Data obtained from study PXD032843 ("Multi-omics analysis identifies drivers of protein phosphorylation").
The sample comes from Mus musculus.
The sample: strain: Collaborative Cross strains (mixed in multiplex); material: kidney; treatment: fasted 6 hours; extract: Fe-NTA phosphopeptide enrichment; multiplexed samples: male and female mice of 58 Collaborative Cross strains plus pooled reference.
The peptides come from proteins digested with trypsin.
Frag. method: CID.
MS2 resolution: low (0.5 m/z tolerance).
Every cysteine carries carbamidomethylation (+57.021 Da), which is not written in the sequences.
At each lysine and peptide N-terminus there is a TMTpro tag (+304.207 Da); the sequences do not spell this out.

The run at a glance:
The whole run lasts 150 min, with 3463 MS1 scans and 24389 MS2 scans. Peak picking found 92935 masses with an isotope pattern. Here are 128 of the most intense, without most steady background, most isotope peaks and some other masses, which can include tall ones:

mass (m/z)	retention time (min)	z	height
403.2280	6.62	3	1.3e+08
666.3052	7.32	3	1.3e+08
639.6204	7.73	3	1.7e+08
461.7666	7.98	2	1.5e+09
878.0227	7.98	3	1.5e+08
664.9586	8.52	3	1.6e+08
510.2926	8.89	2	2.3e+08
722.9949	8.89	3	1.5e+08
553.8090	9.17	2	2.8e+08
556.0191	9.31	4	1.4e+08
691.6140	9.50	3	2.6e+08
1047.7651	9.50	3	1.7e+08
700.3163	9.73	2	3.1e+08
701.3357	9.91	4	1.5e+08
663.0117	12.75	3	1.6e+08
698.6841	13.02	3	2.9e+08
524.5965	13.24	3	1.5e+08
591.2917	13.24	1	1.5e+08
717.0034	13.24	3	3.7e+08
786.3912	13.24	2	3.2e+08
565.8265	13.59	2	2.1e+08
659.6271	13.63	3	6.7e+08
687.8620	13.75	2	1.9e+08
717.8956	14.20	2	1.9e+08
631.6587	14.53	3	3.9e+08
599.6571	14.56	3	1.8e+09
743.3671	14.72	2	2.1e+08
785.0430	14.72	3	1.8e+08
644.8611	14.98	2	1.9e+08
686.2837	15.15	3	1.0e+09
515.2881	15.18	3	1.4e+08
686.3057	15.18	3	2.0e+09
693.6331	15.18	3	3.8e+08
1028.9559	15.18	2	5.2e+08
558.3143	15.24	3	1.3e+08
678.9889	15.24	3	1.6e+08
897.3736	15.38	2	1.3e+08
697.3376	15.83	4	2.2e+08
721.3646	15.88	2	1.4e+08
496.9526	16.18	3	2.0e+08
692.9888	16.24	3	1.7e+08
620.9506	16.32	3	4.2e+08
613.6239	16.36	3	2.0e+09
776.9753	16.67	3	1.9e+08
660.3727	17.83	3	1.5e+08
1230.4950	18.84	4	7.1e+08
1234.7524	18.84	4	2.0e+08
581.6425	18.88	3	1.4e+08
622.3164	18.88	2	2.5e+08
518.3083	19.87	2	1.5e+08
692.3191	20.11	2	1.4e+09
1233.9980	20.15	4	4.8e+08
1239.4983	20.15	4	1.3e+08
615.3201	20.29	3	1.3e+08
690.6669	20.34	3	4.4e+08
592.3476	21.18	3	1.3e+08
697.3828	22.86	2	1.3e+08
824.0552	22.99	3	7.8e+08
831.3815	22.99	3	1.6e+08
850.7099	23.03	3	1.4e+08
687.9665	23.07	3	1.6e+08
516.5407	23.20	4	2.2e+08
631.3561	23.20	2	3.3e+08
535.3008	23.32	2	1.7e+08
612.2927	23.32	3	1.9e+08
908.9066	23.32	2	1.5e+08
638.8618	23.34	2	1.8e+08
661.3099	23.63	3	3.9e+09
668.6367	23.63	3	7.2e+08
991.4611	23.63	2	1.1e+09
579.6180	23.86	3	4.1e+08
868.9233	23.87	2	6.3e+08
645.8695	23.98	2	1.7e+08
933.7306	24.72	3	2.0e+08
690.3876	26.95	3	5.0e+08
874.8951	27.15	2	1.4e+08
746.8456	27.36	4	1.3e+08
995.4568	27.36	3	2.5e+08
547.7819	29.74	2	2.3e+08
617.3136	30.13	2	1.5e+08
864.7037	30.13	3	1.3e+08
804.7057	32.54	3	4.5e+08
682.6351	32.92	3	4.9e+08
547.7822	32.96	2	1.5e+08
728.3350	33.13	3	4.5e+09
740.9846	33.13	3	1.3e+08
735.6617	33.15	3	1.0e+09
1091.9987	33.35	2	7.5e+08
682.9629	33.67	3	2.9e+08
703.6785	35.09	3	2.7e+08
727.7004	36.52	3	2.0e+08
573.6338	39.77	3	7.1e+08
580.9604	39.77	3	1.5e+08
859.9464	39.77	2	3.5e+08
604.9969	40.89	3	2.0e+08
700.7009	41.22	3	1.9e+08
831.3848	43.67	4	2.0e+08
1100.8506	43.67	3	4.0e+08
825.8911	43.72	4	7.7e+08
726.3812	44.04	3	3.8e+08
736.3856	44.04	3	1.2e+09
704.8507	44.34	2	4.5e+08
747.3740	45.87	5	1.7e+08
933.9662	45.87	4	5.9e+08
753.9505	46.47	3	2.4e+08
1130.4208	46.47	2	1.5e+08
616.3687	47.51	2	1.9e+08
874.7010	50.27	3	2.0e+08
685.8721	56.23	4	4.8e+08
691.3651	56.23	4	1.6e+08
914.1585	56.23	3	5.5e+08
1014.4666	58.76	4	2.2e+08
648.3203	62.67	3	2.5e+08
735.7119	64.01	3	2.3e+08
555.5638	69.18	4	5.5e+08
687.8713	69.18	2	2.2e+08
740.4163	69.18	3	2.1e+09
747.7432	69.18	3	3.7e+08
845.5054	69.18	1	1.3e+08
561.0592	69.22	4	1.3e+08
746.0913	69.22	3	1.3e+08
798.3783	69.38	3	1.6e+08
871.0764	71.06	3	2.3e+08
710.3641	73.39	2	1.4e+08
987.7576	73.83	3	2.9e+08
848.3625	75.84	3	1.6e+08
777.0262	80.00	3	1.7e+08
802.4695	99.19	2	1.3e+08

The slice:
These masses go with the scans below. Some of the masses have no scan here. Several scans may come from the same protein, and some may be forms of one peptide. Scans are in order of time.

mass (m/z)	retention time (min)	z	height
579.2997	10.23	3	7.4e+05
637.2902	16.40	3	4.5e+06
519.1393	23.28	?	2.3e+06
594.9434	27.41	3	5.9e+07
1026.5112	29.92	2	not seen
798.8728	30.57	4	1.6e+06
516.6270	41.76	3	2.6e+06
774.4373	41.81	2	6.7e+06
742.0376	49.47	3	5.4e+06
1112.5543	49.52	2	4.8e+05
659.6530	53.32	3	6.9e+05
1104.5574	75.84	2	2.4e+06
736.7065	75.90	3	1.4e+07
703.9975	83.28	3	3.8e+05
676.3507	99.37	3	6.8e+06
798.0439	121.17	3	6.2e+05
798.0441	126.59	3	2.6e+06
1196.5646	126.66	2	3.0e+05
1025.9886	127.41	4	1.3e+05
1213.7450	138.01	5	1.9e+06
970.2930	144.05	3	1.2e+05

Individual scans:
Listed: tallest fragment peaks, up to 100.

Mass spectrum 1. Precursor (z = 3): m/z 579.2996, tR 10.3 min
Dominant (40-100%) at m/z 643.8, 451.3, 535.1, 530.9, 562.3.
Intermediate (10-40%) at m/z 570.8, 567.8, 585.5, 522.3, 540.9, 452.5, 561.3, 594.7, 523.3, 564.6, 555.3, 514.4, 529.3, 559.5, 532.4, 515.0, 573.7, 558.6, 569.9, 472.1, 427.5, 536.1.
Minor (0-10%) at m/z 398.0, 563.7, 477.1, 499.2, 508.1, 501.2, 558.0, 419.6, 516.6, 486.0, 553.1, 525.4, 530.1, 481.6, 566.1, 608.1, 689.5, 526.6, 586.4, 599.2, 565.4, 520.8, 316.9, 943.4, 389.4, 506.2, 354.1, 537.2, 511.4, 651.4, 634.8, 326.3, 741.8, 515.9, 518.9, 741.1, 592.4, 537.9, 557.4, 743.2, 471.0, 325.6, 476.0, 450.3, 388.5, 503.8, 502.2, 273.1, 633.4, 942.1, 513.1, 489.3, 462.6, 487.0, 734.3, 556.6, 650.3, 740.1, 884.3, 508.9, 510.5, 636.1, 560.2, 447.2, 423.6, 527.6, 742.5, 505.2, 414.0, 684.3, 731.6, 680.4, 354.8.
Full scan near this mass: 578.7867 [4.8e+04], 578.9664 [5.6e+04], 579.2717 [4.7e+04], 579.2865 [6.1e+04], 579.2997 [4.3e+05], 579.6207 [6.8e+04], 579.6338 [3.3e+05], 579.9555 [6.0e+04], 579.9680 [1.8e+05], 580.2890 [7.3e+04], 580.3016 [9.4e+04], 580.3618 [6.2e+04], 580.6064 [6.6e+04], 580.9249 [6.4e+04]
Rank 1: GPSSTGAS[Phospho]GQAK - 0.45; GPSS[Phospho]TGASGQAK - 0.20; GPSST[Phospho]GASGQAK - 0.15; GPS[Phospho]STGASGQAK - 0.10
From: SAFB-like transcription modulator (Sltm, Q8CH25)
Peak annotations under the best match: 451.3 is y1, 522.3 is y2, 734.3 is b5, 643.8 is b11^2, 535.1 is b9-H2O^2, 558.6 is b10-H3PO4^2, 594.7 is b11-H3PO4^2, 573.7 is precursor-H2O^3, 452.5 is y1 13C

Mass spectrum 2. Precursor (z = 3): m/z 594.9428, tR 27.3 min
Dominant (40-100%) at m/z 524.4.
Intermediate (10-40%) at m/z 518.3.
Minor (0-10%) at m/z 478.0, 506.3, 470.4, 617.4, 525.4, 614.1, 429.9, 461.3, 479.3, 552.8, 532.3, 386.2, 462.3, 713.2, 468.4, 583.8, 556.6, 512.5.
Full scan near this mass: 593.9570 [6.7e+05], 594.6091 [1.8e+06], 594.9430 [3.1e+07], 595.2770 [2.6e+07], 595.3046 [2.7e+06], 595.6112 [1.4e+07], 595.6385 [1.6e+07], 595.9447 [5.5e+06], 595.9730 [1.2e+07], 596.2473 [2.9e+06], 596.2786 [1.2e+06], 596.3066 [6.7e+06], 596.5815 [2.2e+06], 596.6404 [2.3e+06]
Rank 1: GPPSQGPS[Phospho]YHDTR - 0.25; GPPSQGPSY[Phospho]HDTR - 0.20; GPPSQGPSYHDT[Phospho]R - 0.20
From: SAFB-like transcription modulator (Sltm, Q8CH25), if the peptide is right
Peak annotations under the best match: no ion series assigned

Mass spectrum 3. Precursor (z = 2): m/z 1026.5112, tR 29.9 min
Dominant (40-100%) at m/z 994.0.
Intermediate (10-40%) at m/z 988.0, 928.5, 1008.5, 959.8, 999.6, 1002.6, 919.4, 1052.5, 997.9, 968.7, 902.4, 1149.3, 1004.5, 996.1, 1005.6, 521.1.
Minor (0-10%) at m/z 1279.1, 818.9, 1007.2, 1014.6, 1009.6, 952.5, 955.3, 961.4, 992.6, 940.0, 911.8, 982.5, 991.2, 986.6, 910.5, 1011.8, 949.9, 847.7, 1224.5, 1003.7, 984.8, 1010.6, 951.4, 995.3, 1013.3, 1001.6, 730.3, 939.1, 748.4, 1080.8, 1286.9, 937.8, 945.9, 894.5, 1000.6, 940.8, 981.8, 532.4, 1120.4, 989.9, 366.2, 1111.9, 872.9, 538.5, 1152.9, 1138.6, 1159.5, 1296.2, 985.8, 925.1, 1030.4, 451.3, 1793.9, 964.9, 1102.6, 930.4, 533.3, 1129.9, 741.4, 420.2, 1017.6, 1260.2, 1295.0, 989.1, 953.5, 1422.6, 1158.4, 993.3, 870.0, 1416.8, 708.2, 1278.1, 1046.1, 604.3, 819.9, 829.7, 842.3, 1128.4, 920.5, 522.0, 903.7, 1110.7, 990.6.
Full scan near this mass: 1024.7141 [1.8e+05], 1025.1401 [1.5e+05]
Rank 1: DIAGS[Phospho]GDGTQEVSK - 0.90
From: SAFB-like transcription modulator (Sltm, Q8CH25)
Peak annotations: 451.3 is y1, 538.5 is y2, 894.5 is y5, 1052.5 is y7, 420.2 is b1, 604.3 is b3, 1158.4 is b9, 748.4 is y4-H2O, 730.3 is b5-H3PO4, 902.4 is b7-H3PO4, 982.5 is b7-H2O, 1416.8 is b12-H3PO4

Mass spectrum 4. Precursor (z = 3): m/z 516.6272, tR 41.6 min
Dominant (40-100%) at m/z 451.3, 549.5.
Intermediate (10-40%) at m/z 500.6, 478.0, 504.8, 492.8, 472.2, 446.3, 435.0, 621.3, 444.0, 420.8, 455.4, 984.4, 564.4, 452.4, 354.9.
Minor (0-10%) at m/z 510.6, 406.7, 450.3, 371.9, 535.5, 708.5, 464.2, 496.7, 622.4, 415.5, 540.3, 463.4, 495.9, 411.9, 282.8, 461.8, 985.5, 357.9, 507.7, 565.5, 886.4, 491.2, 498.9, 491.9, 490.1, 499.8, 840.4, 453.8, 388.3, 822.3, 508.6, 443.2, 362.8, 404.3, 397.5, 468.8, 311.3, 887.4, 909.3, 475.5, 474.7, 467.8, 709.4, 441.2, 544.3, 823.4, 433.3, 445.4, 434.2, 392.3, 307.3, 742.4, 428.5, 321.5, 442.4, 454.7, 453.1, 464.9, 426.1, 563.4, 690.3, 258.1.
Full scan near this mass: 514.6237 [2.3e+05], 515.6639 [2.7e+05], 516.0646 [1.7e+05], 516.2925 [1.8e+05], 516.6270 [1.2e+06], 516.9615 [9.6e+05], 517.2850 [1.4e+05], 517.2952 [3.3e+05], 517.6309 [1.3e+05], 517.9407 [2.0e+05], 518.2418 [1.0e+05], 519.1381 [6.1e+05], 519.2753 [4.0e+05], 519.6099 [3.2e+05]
Rank 1: VAS[Phospho]PTSGLK - 0.99
From: Insulin receptor substrate 2 (Irs2, P81122)
Peak annotations: 451.3 is y1, 564.4 is y2, 621.3 is y3, 708.5 is y4, 354.9 is y4^2, 453.8 is y6^2, 404.3 is b1, 840.4 is b5, 420.8 is b5^2, 464.2 is b6^2, 984.4 is b7, 492.8 is b7^2, 549.5 is b8^2, 742.4 is b5-H3PO4, 455.4 is b6-H2O^2, 886.4 is b7-H3PO4, 444.0 is b7-H3PO4^2, 500.6 is b8-H3PO4^2, 540.3 is b8-H2O^2, 510.6 is precursor-H2O^3, 452.4 is y1 13C, 565.5 is y2 13C, 622.4 is y3 13C, 709.4 is y4 13C, 887.4 is b7-H3PO4 13C, 985.5 is b7 13C

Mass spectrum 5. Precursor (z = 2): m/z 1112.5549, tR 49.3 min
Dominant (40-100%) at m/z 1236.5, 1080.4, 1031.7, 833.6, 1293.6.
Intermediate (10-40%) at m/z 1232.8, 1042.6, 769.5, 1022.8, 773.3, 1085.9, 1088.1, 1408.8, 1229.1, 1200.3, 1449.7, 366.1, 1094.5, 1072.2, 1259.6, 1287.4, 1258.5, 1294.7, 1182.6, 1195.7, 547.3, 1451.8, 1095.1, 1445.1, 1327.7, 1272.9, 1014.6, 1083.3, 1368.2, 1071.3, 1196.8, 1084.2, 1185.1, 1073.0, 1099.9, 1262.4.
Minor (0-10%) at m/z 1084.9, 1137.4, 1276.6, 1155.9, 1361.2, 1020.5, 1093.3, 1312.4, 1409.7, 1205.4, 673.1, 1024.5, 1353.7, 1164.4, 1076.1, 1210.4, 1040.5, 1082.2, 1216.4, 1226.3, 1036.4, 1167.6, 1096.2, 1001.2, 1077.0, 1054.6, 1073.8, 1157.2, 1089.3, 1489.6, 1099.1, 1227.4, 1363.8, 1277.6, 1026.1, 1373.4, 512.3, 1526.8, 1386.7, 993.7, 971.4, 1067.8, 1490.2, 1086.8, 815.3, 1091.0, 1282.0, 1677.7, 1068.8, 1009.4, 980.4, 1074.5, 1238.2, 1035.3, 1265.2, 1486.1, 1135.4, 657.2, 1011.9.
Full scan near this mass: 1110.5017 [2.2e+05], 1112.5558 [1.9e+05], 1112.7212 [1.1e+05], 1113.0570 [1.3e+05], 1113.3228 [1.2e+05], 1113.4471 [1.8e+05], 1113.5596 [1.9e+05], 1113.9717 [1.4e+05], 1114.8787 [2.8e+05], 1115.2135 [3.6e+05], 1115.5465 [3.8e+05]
Rank 1: NQPEPTAPAT[Phospho]PM[Oxidation]TSLLR - 0.75; NQPEPTAPATPM[Oxidation]TS[Phospho]LLR - 0.05
From: Sodium- and chloride-dependent GABA transporter 2 (Slc6a13, P31649)
Peak annotations under the best match: 833.6 is y7, 1182.6 is y10, 1451.8 is y13, 1677.7 is y15, 547.3 is b2, 773.3 is b4, 971.4 is b6, 1042.6 is b7, 815.3 is y7-H2O, 1236.5 is y11-NH3, 1353.7 is y13-H3PO4, 1024.5 is b7-H2O, 1293.6 is b10-H3PO4, 1014.6 is y8 or a7, 1294.7 is b10-H3PO4 13C

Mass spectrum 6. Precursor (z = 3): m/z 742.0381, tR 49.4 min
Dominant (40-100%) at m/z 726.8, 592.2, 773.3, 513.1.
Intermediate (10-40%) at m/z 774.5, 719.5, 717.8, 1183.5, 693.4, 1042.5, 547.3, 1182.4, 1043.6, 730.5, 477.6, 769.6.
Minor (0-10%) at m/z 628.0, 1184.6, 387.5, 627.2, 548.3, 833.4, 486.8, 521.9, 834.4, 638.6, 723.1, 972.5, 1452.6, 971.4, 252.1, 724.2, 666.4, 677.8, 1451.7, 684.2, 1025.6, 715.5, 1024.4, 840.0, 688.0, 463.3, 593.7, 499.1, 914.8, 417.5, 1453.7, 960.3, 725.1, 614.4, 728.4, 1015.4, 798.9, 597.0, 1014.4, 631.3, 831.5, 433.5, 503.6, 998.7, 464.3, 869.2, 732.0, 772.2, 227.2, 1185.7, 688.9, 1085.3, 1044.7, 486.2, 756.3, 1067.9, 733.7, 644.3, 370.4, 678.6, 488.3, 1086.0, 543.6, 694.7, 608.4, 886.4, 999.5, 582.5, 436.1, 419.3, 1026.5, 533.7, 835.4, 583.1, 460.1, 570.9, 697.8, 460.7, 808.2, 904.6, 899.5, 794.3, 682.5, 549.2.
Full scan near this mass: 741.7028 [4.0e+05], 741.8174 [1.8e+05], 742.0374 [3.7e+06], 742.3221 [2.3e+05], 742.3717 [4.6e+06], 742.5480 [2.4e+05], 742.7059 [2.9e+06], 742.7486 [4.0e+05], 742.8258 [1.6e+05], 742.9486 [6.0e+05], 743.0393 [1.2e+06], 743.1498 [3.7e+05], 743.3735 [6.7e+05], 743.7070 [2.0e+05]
Rank 1: NQPEPTAPAT[Phospho]PM[Oxidation]TSLLR - 0.98
From: Sodium- and chloride-dependent GABA transporter 2 (Slc6a13, P31649)
Peak annotations: 833.4 is y7, 1014.4 is y8, 1182.4 is y10, 592.2 is y10^2, 1451.7 is y13, 726.8 is y13^2, 547.3 is b2, 773.3 is b4, 971.4 is b6, 1042.5 is b7, 769.6 is b12-H3PO4^2, 717.8 is y13-NH3^2 or y13-H2O^2, 548.3 is b2 13C, 774.5 is b4 13C, 1043.6 is b7 13C

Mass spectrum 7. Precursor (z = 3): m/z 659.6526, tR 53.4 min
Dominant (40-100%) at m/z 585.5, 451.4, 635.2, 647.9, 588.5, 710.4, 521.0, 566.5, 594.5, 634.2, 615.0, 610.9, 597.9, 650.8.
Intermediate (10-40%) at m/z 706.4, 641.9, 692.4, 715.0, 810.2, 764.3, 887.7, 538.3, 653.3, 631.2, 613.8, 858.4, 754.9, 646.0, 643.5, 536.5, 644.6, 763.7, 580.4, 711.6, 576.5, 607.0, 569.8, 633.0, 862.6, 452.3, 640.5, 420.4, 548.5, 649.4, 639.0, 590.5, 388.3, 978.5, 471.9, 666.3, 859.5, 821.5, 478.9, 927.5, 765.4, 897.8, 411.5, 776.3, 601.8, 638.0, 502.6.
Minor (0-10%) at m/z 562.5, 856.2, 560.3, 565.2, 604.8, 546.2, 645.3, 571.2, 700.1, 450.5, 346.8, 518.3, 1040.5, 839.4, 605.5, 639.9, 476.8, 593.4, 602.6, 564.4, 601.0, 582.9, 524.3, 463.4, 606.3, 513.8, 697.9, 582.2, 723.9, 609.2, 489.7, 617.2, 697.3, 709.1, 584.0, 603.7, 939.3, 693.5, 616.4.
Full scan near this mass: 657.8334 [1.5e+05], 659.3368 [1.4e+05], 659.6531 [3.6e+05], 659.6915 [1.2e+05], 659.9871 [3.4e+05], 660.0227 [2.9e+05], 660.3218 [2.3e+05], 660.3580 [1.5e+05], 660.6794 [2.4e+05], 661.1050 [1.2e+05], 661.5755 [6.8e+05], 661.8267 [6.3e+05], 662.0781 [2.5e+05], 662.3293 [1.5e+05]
Rank 1: SSS[Phospho]VLS[Phospho]LEGSDK - 0.40; SS[Phospho]SVLS[Phospho]LEGSDK - 0.30; S[Phospho]SSVLS[Phospho]LEGSDK - 0.25
From: Pleckstrin homology domain-containing family G member 3 (Plekhg3, Q4VAC9)
Peak annotations under the best match: 451.4 is y1, 566.5 is y2, 653.3 is y3, 710.4 is y4, 839.4 is y5, 476.8 is y6^2, 560.3 is y7^2, 666.3 is y9^2, 858.4 is b5, 569.8 is b7^2, 634.2 is b8^2, 706.4 is b10^2, 764.3 is b11^2, 821.5 is y5-H2O, 927.5 is b6-H3PO4, 521.0 is b7-H3PO4^2, 585.5 is b8-H3PO4^2, 613.8 is b9-H3PO4^2, 715.0 is b11-H3PO4^2, 452.3 is y1 13C, 859.5 is b5 13C

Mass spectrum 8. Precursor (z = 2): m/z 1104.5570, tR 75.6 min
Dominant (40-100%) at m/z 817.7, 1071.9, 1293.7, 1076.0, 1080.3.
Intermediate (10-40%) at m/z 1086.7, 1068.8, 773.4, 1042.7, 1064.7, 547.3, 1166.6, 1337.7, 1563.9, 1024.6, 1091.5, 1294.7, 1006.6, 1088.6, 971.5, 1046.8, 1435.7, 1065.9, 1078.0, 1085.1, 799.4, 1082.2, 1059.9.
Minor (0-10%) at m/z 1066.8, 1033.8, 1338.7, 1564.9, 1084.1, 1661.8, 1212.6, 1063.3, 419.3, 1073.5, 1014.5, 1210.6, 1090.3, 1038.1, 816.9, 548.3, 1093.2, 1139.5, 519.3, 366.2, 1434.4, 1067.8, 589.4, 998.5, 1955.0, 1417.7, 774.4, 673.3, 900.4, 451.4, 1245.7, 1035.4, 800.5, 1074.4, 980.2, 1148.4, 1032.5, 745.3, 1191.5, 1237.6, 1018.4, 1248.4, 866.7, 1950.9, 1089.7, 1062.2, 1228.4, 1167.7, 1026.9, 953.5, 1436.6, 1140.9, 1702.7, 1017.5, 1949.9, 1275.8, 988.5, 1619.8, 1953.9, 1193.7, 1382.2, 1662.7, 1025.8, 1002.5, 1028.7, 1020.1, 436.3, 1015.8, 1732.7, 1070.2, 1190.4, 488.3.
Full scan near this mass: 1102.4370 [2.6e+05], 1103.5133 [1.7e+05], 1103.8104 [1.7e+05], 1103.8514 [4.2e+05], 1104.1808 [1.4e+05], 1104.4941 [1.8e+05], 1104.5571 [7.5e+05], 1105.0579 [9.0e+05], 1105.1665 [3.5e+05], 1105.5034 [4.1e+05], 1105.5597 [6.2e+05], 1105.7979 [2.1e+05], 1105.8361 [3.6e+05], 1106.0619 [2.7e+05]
Relative to scan 6, the neutral mass is about 15.99 Da lighter. Shared peaks include that scan's b2, b4 and b7. Shifted by that mass: scan 6's y7 to 817.7, y8 to 998.5, y10 to 1166.6, y13 to 1435.7.
Rank 1: NQPEPTAPAT[Phospho]PMTSLLR - 0.99
From: Sodium- and chloride-dependent GABA transporter 2 (Slc6a13, P31649)
Peak annotations: 488.3 is y4, 589.4 is y5, 817.7 is y7, 998.5 is y8, 1166.6 is y10, 1237.6 is y11, 1435.7 is y13, 1661.8 is y15, 419.3 is b1, 547.3 is b2, 773.4 is b4, 1042.7 is b7, 1210.6 is b9, 1619.8 is b12, 799.4 is y7-H2O, 900.4 is y8-H3PO4, 1068.8 is y10-H3PO4, 1337.7 is y13-H3PO4, 1417.7 is y13-H2O, 1563.9 is y15-H3PO4, 953.5 is b6-H2O, 1024.6 is b7-H2O, 1193.7 is b9-NH3, 1293.7 is b10-H3PO4, 1702.7 is b13-H2O, 519.3 is a2, 745.3 is a4, 1014.5 is a7, 971.5 is b6 or y9-H3PO4, 548.3 is b2 13C, 774.4 is b4 13C, 1025.8 is b7-H2O 13C, 1167.7 is y10 13C, 1294.7 is b10-H3PO4 13C, 1436.6 is y13 13C, 1662.7 is y15 13C

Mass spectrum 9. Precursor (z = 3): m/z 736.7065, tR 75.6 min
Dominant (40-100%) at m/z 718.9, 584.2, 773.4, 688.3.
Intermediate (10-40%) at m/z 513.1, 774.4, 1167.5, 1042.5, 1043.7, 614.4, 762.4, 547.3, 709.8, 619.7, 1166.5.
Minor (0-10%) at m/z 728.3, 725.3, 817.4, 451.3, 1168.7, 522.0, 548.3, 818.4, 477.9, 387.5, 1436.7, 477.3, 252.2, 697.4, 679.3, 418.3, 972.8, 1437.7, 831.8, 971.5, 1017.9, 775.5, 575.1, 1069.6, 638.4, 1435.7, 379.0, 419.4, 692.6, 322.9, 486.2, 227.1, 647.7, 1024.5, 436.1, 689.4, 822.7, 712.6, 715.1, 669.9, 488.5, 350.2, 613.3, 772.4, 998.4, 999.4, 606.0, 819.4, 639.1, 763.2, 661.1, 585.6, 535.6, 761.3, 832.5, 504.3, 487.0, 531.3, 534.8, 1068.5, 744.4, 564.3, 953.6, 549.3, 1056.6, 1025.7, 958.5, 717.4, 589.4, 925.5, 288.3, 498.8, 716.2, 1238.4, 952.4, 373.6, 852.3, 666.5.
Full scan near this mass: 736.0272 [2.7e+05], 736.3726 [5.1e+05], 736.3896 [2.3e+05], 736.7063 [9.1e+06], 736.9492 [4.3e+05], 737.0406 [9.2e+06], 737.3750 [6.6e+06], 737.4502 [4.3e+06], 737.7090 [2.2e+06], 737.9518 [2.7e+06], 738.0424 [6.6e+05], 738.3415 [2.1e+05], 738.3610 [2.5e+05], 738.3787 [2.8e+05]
The same neutral mass as scan 8, at another charge and at about the same time. The peaks in common include that scan's b2, b4, b7, y7, y10 and y13.
Rank 1: NQPEPTAPAT[Phospho]PMTSLLR - 0.99
From: Sodium- and chloride-dependent GABA transporter 2 (Slc6a13, P31649)
Peak annotations: 817.4 is y7, 1069.6 is y9, 1166.5 is y10, 584.2 is y10^2, 619.7 is y11^2, 1435.7 is y13, 547.3 is b2, 773.4 is b4, 1042.5 is b7, 1068.5 is y10-H3PO4, 1024.5 is b7-H2O, 709.8 is y13-NH3^2 or y13-H2O^2, 548.3 is b2 13C, 774.4 is b4 13C, 1025.7 is b7-H2O 13C

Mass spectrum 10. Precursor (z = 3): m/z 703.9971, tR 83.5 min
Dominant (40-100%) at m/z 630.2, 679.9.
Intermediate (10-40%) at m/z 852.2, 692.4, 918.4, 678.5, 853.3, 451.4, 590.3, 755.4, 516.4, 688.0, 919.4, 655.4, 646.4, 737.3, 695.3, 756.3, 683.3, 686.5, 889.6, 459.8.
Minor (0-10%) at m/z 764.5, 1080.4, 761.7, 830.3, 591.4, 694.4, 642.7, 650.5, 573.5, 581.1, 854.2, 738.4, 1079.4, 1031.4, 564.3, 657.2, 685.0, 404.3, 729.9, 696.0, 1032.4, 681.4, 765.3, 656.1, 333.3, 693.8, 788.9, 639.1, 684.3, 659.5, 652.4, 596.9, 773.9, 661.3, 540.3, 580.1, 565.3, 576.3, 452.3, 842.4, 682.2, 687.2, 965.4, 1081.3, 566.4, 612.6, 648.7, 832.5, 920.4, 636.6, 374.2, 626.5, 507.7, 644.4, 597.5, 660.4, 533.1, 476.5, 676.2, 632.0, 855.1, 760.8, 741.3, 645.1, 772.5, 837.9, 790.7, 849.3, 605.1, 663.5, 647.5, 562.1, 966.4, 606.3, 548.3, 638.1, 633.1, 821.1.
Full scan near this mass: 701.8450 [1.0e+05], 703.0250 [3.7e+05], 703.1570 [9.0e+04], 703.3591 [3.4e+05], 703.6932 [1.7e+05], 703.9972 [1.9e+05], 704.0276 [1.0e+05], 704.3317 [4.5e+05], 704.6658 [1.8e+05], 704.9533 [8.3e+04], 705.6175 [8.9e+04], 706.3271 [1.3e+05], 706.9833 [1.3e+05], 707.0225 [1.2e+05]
Rank 1: S[Phospho]PGEYINIDFGEAGTR - 0.98
From: Insulin receptor substrate 2 (Irs2, P81122)
Peak annotations: 333.3 is y3, 404.3 is y4, 590.3 is y6, 737.3 is y7, 852.2 is y8, 965.4 is y9, 1079.4 is y10, 755.4 is b4, 918.4 is b5, 1031.4 is b6, 630.2 is b8^2, 889.6 is b13^2, 657.2 is b4-H3PO4, 678.5 is y12^2 or b9-H2O^2, 591.4 is y6 13C, 756.3 is b4 13C, 919.4 is b5 13C, 966.4 is y9 13C

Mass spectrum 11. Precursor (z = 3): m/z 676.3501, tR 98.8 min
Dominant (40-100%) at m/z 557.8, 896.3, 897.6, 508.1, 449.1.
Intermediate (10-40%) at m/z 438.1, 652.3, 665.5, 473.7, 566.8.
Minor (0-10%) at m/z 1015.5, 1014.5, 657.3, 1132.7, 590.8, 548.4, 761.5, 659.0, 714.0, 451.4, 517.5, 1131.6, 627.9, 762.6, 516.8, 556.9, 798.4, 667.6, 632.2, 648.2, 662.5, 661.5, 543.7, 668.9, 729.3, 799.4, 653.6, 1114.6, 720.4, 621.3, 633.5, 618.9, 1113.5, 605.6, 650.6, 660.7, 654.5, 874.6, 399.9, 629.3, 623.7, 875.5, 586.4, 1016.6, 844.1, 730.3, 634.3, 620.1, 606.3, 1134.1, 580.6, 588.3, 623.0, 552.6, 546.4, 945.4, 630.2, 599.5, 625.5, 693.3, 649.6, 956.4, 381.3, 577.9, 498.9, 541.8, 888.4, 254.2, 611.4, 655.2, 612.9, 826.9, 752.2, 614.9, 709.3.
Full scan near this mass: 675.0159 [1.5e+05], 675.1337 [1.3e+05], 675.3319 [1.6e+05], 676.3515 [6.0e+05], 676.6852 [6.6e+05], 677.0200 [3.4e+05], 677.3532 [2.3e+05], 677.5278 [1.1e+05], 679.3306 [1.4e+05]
Rank 1: DLDLLASVPS[Phospho]PSSVSR - 0.90
From: Stromal membrane-associated protein 2 (Smap2, Q7TN29)
Peak annotations: 632.2 is y6, 896.3 is y8, 449.1 is y8^2, 648.2 is b3, 761.5 is b4, 438.1 is b5^2, 473.7 is b6^2, 1131.6 is b8, 566.8 is b8^2, 798.4 is y8-H3PO4, 1014.5 is b7-H2O

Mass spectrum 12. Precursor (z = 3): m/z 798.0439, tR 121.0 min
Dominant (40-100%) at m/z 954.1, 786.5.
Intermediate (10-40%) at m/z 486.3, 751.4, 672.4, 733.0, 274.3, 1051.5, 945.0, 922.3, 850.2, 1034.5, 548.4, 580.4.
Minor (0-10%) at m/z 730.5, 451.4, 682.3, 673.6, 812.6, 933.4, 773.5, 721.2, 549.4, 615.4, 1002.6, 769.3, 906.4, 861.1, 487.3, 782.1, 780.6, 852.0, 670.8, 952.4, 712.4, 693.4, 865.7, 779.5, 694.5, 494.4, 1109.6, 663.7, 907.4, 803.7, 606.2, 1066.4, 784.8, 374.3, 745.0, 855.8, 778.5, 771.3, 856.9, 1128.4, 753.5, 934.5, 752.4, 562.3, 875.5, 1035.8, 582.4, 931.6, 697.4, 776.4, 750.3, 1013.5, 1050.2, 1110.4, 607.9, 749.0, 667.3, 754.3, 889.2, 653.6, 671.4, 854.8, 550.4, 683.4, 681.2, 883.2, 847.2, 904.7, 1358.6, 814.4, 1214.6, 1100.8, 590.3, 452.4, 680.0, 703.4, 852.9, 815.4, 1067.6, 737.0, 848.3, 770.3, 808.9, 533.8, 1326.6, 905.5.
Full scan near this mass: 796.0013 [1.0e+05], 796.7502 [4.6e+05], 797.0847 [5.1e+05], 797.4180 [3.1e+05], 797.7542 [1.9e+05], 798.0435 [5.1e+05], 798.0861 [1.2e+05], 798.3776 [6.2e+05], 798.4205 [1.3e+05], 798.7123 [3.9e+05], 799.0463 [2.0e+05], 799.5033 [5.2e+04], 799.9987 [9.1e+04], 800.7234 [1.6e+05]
Rank 1: S[Phospho]PLSPFDTETFNWPDVR - 0.95
From: Pleckstrin homology domain-containing family G member 3 (Plekhg3, Q4VAC9)
Peak annotations: 274.3 is y2, 486.3 is y4, 672.4 is y5, 786.5 is y6, 933.4 is y7, 1034.5 is y8, 812.6 is y13^2, 682.3 is b3, 1013.5 is b6, 1128.4 is b7, 1358.6 is b9, 730.5 is b10^2, 954.1 is b13^2, 751.4 is b4-H2O, 945.0 is b13-H2O^2, 487.3 is y4 13C, 673.6 is y5 13C, 683.4 is b3 13C, 752.4 is b4-H2O 13C, 934.5 is y7 13C

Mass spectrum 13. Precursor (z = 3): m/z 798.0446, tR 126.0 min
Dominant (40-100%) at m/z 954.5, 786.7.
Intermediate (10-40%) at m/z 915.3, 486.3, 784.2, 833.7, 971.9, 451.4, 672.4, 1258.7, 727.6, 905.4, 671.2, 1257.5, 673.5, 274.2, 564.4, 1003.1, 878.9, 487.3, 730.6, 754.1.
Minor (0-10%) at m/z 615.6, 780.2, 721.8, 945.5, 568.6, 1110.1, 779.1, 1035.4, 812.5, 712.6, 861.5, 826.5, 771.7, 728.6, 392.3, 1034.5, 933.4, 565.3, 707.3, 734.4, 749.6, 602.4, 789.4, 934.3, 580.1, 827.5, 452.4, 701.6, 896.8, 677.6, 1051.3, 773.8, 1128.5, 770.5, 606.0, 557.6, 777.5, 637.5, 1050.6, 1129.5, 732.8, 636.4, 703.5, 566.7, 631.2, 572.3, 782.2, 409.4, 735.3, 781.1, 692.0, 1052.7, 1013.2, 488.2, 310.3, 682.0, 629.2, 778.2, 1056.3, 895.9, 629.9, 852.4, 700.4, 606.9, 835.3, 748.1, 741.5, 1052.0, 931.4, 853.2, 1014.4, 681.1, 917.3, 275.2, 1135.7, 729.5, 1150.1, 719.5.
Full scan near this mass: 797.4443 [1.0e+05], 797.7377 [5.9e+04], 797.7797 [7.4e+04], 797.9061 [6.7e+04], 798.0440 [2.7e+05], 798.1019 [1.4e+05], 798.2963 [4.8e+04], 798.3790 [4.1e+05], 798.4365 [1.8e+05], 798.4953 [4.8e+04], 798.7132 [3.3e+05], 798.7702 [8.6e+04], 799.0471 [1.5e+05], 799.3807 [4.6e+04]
The same precursor as scan 12, but 5 min later. A modification may sit on another residue here, which would move the fragments between the two sites. Shared peaks include that scan's b7, b10^2, y2, y4, y5, y6, y7 and y8.
Rank 1: SPLS[Phospho]PFDTETFNWPDVR - 0.98
From: Pleckstrin homology domain-containing family G member 3 (Plekhg3, Q4VAC9)
Peak annotations: 274.2 is y2, 486.3 is y4, 672.4 is y5, 786.7 is y6, 933.4 is y7, 1034.5 is y8, 392.3 is b1, 602.4 is b3, 1128.5 is b7, 615.6 is b8^2, 730.6 is b10^2, 905.4 is b13-H3PO4^2, 487.3 is y4 13C

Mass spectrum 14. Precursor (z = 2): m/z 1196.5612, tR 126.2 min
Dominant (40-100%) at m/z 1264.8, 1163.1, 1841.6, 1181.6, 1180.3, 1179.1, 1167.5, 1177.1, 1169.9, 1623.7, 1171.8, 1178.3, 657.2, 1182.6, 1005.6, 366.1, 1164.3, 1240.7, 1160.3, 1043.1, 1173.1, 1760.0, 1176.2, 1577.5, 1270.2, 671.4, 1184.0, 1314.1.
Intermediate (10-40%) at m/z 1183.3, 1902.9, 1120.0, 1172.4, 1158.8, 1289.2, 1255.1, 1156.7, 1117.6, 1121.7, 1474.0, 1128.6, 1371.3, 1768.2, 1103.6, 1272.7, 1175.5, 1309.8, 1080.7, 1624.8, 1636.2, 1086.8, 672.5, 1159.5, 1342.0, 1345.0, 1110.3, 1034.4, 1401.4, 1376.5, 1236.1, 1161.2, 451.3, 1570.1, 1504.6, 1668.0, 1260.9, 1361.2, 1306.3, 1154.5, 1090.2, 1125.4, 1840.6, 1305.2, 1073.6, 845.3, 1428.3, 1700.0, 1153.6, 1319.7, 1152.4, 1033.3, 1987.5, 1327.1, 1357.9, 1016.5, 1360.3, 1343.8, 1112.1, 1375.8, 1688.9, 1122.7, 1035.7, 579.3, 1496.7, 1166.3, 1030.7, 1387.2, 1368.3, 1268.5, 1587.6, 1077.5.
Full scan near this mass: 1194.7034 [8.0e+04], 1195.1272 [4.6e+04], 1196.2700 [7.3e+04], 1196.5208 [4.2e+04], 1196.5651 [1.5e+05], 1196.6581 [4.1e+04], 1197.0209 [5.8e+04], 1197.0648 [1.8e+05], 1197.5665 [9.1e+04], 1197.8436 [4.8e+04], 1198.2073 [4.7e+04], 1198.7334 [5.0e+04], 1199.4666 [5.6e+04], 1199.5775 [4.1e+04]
Rank 1: SPLS[Phospho]PFDTETFNWPDVR - 0.85
From: Pleckstrin homology domain-containing family G member 3 (Plekhg3, Q4VAC9)
Peak annotations: 1034.4 is y8, 1264.8 is y10, 1623.7 is y13, 1128.6 is b7, 1016.5 is y8-H2O, 1902.9 is y16-H3PO4, 671.4 is b4-H3PO4, 1030.7 is b7-H3PO4, 1624.8 is y13 13C

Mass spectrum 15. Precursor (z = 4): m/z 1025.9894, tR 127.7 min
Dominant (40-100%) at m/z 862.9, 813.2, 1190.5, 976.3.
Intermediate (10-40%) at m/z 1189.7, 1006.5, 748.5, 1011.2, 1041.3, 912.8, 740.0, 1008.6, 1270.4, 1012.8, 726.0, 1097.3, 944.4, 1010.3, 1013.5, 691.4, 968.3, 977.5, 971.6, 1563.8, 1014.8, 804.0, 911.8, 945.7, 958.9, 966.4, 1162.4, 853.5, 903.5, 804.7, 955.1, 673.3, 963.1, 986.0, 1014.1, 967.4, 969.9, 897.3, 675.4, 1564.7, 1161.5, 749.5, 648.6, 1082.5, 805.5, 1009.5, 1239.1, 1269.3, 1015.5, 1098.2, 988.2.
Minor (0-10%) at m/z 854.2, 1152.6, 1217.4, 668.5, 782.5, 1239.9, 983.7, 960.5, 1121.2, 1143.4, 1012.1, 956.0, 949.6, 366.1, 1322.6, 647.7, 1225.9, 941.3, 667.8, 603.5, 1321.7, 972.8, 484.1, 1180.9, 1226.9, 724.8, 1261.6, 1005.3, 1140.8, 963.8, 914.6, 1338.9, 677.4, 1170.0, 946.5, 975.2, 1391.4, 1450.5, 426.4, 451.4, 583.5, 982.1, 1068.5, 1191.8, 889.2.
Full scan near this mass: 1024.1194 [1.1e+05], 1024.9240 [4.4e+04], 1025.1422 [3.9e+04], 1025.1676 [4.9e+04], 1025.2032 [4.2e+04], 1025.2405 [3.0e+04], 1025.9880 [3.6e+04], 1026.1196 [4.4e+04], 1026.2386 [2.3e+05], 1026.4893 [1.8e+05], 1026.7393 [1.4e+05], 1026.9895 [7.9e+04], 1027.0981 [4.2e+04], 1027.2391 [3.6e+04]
Rank 1: QELSTSY[Phospho]QELSEELEQVVENSEQADERDK - 0.50; QELS[Phospho]TSYQELSEELEQVVENSEQADERDK - 0.25; QELSTS[Phospho]YQELSEELEQVVENSEQADERDK - 0.10; QELST[Phospho]SYQELSEELEQVVENSEQADERDK - 0.10
From: Proton-activated chloride channel (Pacc1, Q9D771)
Peak annotations under the best match: 451.4 is y1, 426.4 is y4^2, 966.4 is y5, 583.5 is y7^2, 748.5 is y10^2, 813.2 is y11^2, 862.9 is y12^2, 976.3 is y14^2, 1097.3 is y16^2, 1161.5 is y17^2, 1225.9 is y18^2, 675.4 is b3, 1321.7 is b8, 1450.5 is b9, 1563.8 is b10, 1011.2 is b14^2, 1189.7 is b17^2, 1239.1 is b18^2, 1564.7 is b10 13C

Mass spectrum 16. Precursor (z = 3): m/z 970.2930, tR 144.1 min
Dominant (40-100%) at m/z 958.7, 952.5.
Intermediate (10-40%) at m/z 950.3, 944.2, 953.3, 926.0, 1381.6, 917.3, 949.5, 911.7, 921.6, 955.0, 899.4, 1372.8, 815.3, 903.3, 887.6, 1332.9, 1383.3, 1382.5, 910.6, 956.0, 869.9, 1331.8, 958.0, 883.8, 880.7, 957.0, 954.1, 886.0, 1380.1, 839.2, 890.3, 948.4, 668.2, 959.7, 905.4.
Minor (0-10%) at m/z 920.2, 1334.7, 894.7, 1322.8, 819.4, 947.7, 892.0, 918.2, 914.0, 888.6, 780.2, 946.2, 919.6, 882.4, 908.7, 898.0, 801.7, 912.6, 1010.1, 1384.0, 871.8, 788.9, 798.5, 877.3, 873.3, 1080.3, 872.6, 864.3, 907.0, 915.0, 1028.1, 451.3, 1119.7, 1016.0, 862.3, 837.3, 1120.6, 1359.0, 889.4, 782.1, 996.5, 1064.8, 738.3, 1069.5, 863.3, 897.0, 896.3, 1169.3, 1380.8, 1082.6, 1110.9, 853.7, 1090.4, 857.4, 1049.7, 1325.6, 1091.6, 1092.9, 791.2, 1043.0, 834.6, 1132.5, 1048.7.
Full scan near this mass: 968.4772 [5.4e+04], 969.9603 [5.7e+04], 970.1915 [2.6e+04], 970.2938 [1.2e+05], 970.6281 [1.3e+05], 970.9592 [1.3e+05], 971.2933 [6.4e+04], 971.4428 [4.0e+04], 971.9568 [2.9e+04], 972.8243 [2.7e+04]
Rank 1: no confident match

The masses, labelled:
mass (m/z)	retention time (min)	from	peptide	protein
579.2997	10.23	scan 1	GPSSTGAS[Phospho]GQAK (site uncertain)	Sltm
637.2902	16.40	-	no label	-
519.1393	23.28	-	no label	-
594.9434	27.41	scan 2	GPPSQGPS[Phospho]YHDTR (only a guess)	Sltm, if the peptide is right
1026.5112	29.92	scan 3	DIAGS[Phospho]GDGTQEVSK	Sltm
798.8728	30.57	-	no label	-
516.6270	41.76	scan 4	VAS[Phospho]PTSGLK	Irs2
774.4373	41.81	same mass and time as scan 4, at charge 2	VAS[Phospho]PTSGLK	Irs2
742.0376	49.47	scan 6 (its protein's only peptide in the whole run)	NQPEPTAPAT[Phospho]PM[Oxidation]TSLLR	Slc6a13 (rests on one peptide)
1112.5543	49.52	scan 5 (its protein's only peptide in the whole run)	NQPEPTAPAT[Phospho]PM[Oxidation]TSLLR (site uncertain)	Slc6a13 (rests on one peptide)
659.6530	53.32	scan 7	SSS[Phospho]VLS[Phospho]LEGSDK (site uncertain)	Plekhg3
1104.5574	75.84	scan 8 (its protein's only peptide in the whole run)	NQPEPTAPAT[Phospho]PMTSLLR	Slc6a13 (rests on one peptide)
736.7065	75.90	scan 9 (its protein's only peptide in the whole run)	NQPEPTAPAT[Phospho]PMTSLLR	Slc6a13 (rests on one peptide)
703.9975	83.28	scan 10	S[Phospho]PGEYINIDFGEAGTR	Irs2
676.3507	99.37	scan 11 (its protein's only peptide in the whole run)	DLDLLASVPS[Phospho]PSSVSR	Smap2 (rests on one peptide)
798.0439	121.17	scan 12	S[Phospho]PLSPFDTETFNWPDVR	Plekhg3
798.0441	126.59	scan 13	SPLS[Phospho]PFDTETFNWPDVR	Plekhg3
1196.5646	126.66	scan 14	SPLS[Phospho]PFDTETFNWPDVR	Plekhg3
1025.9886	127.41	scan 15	QELSTSY[Phospho]QELSEELEQVVENSEQADERDK (site uncertain)	Pacc1
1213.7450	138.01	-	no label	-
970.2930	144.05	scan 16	no label	-

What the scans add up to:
- Scans 1 and 3: 2 peptides of SAFB-like transcription modulator (Sltm, Q8CH25). These scans cover residues 197-210 and 341-352 of its 1031 residues. Scan 2 may belong here too.
- Scans 4 and 10: 2 peptides of Insulin receptor substrate 2 (Irs2, P81122). These scans cover residues 907-922 and 1087-1095 of its 1321 residues.
- Scans 7, 12, 13 and 14: 2 peptides of Pleckstrin homology domain-containing family G member 3 (Plekhg3, Q4VAC9). These scans cover residues 757-768 and 1155-1171 of its 1341 residues.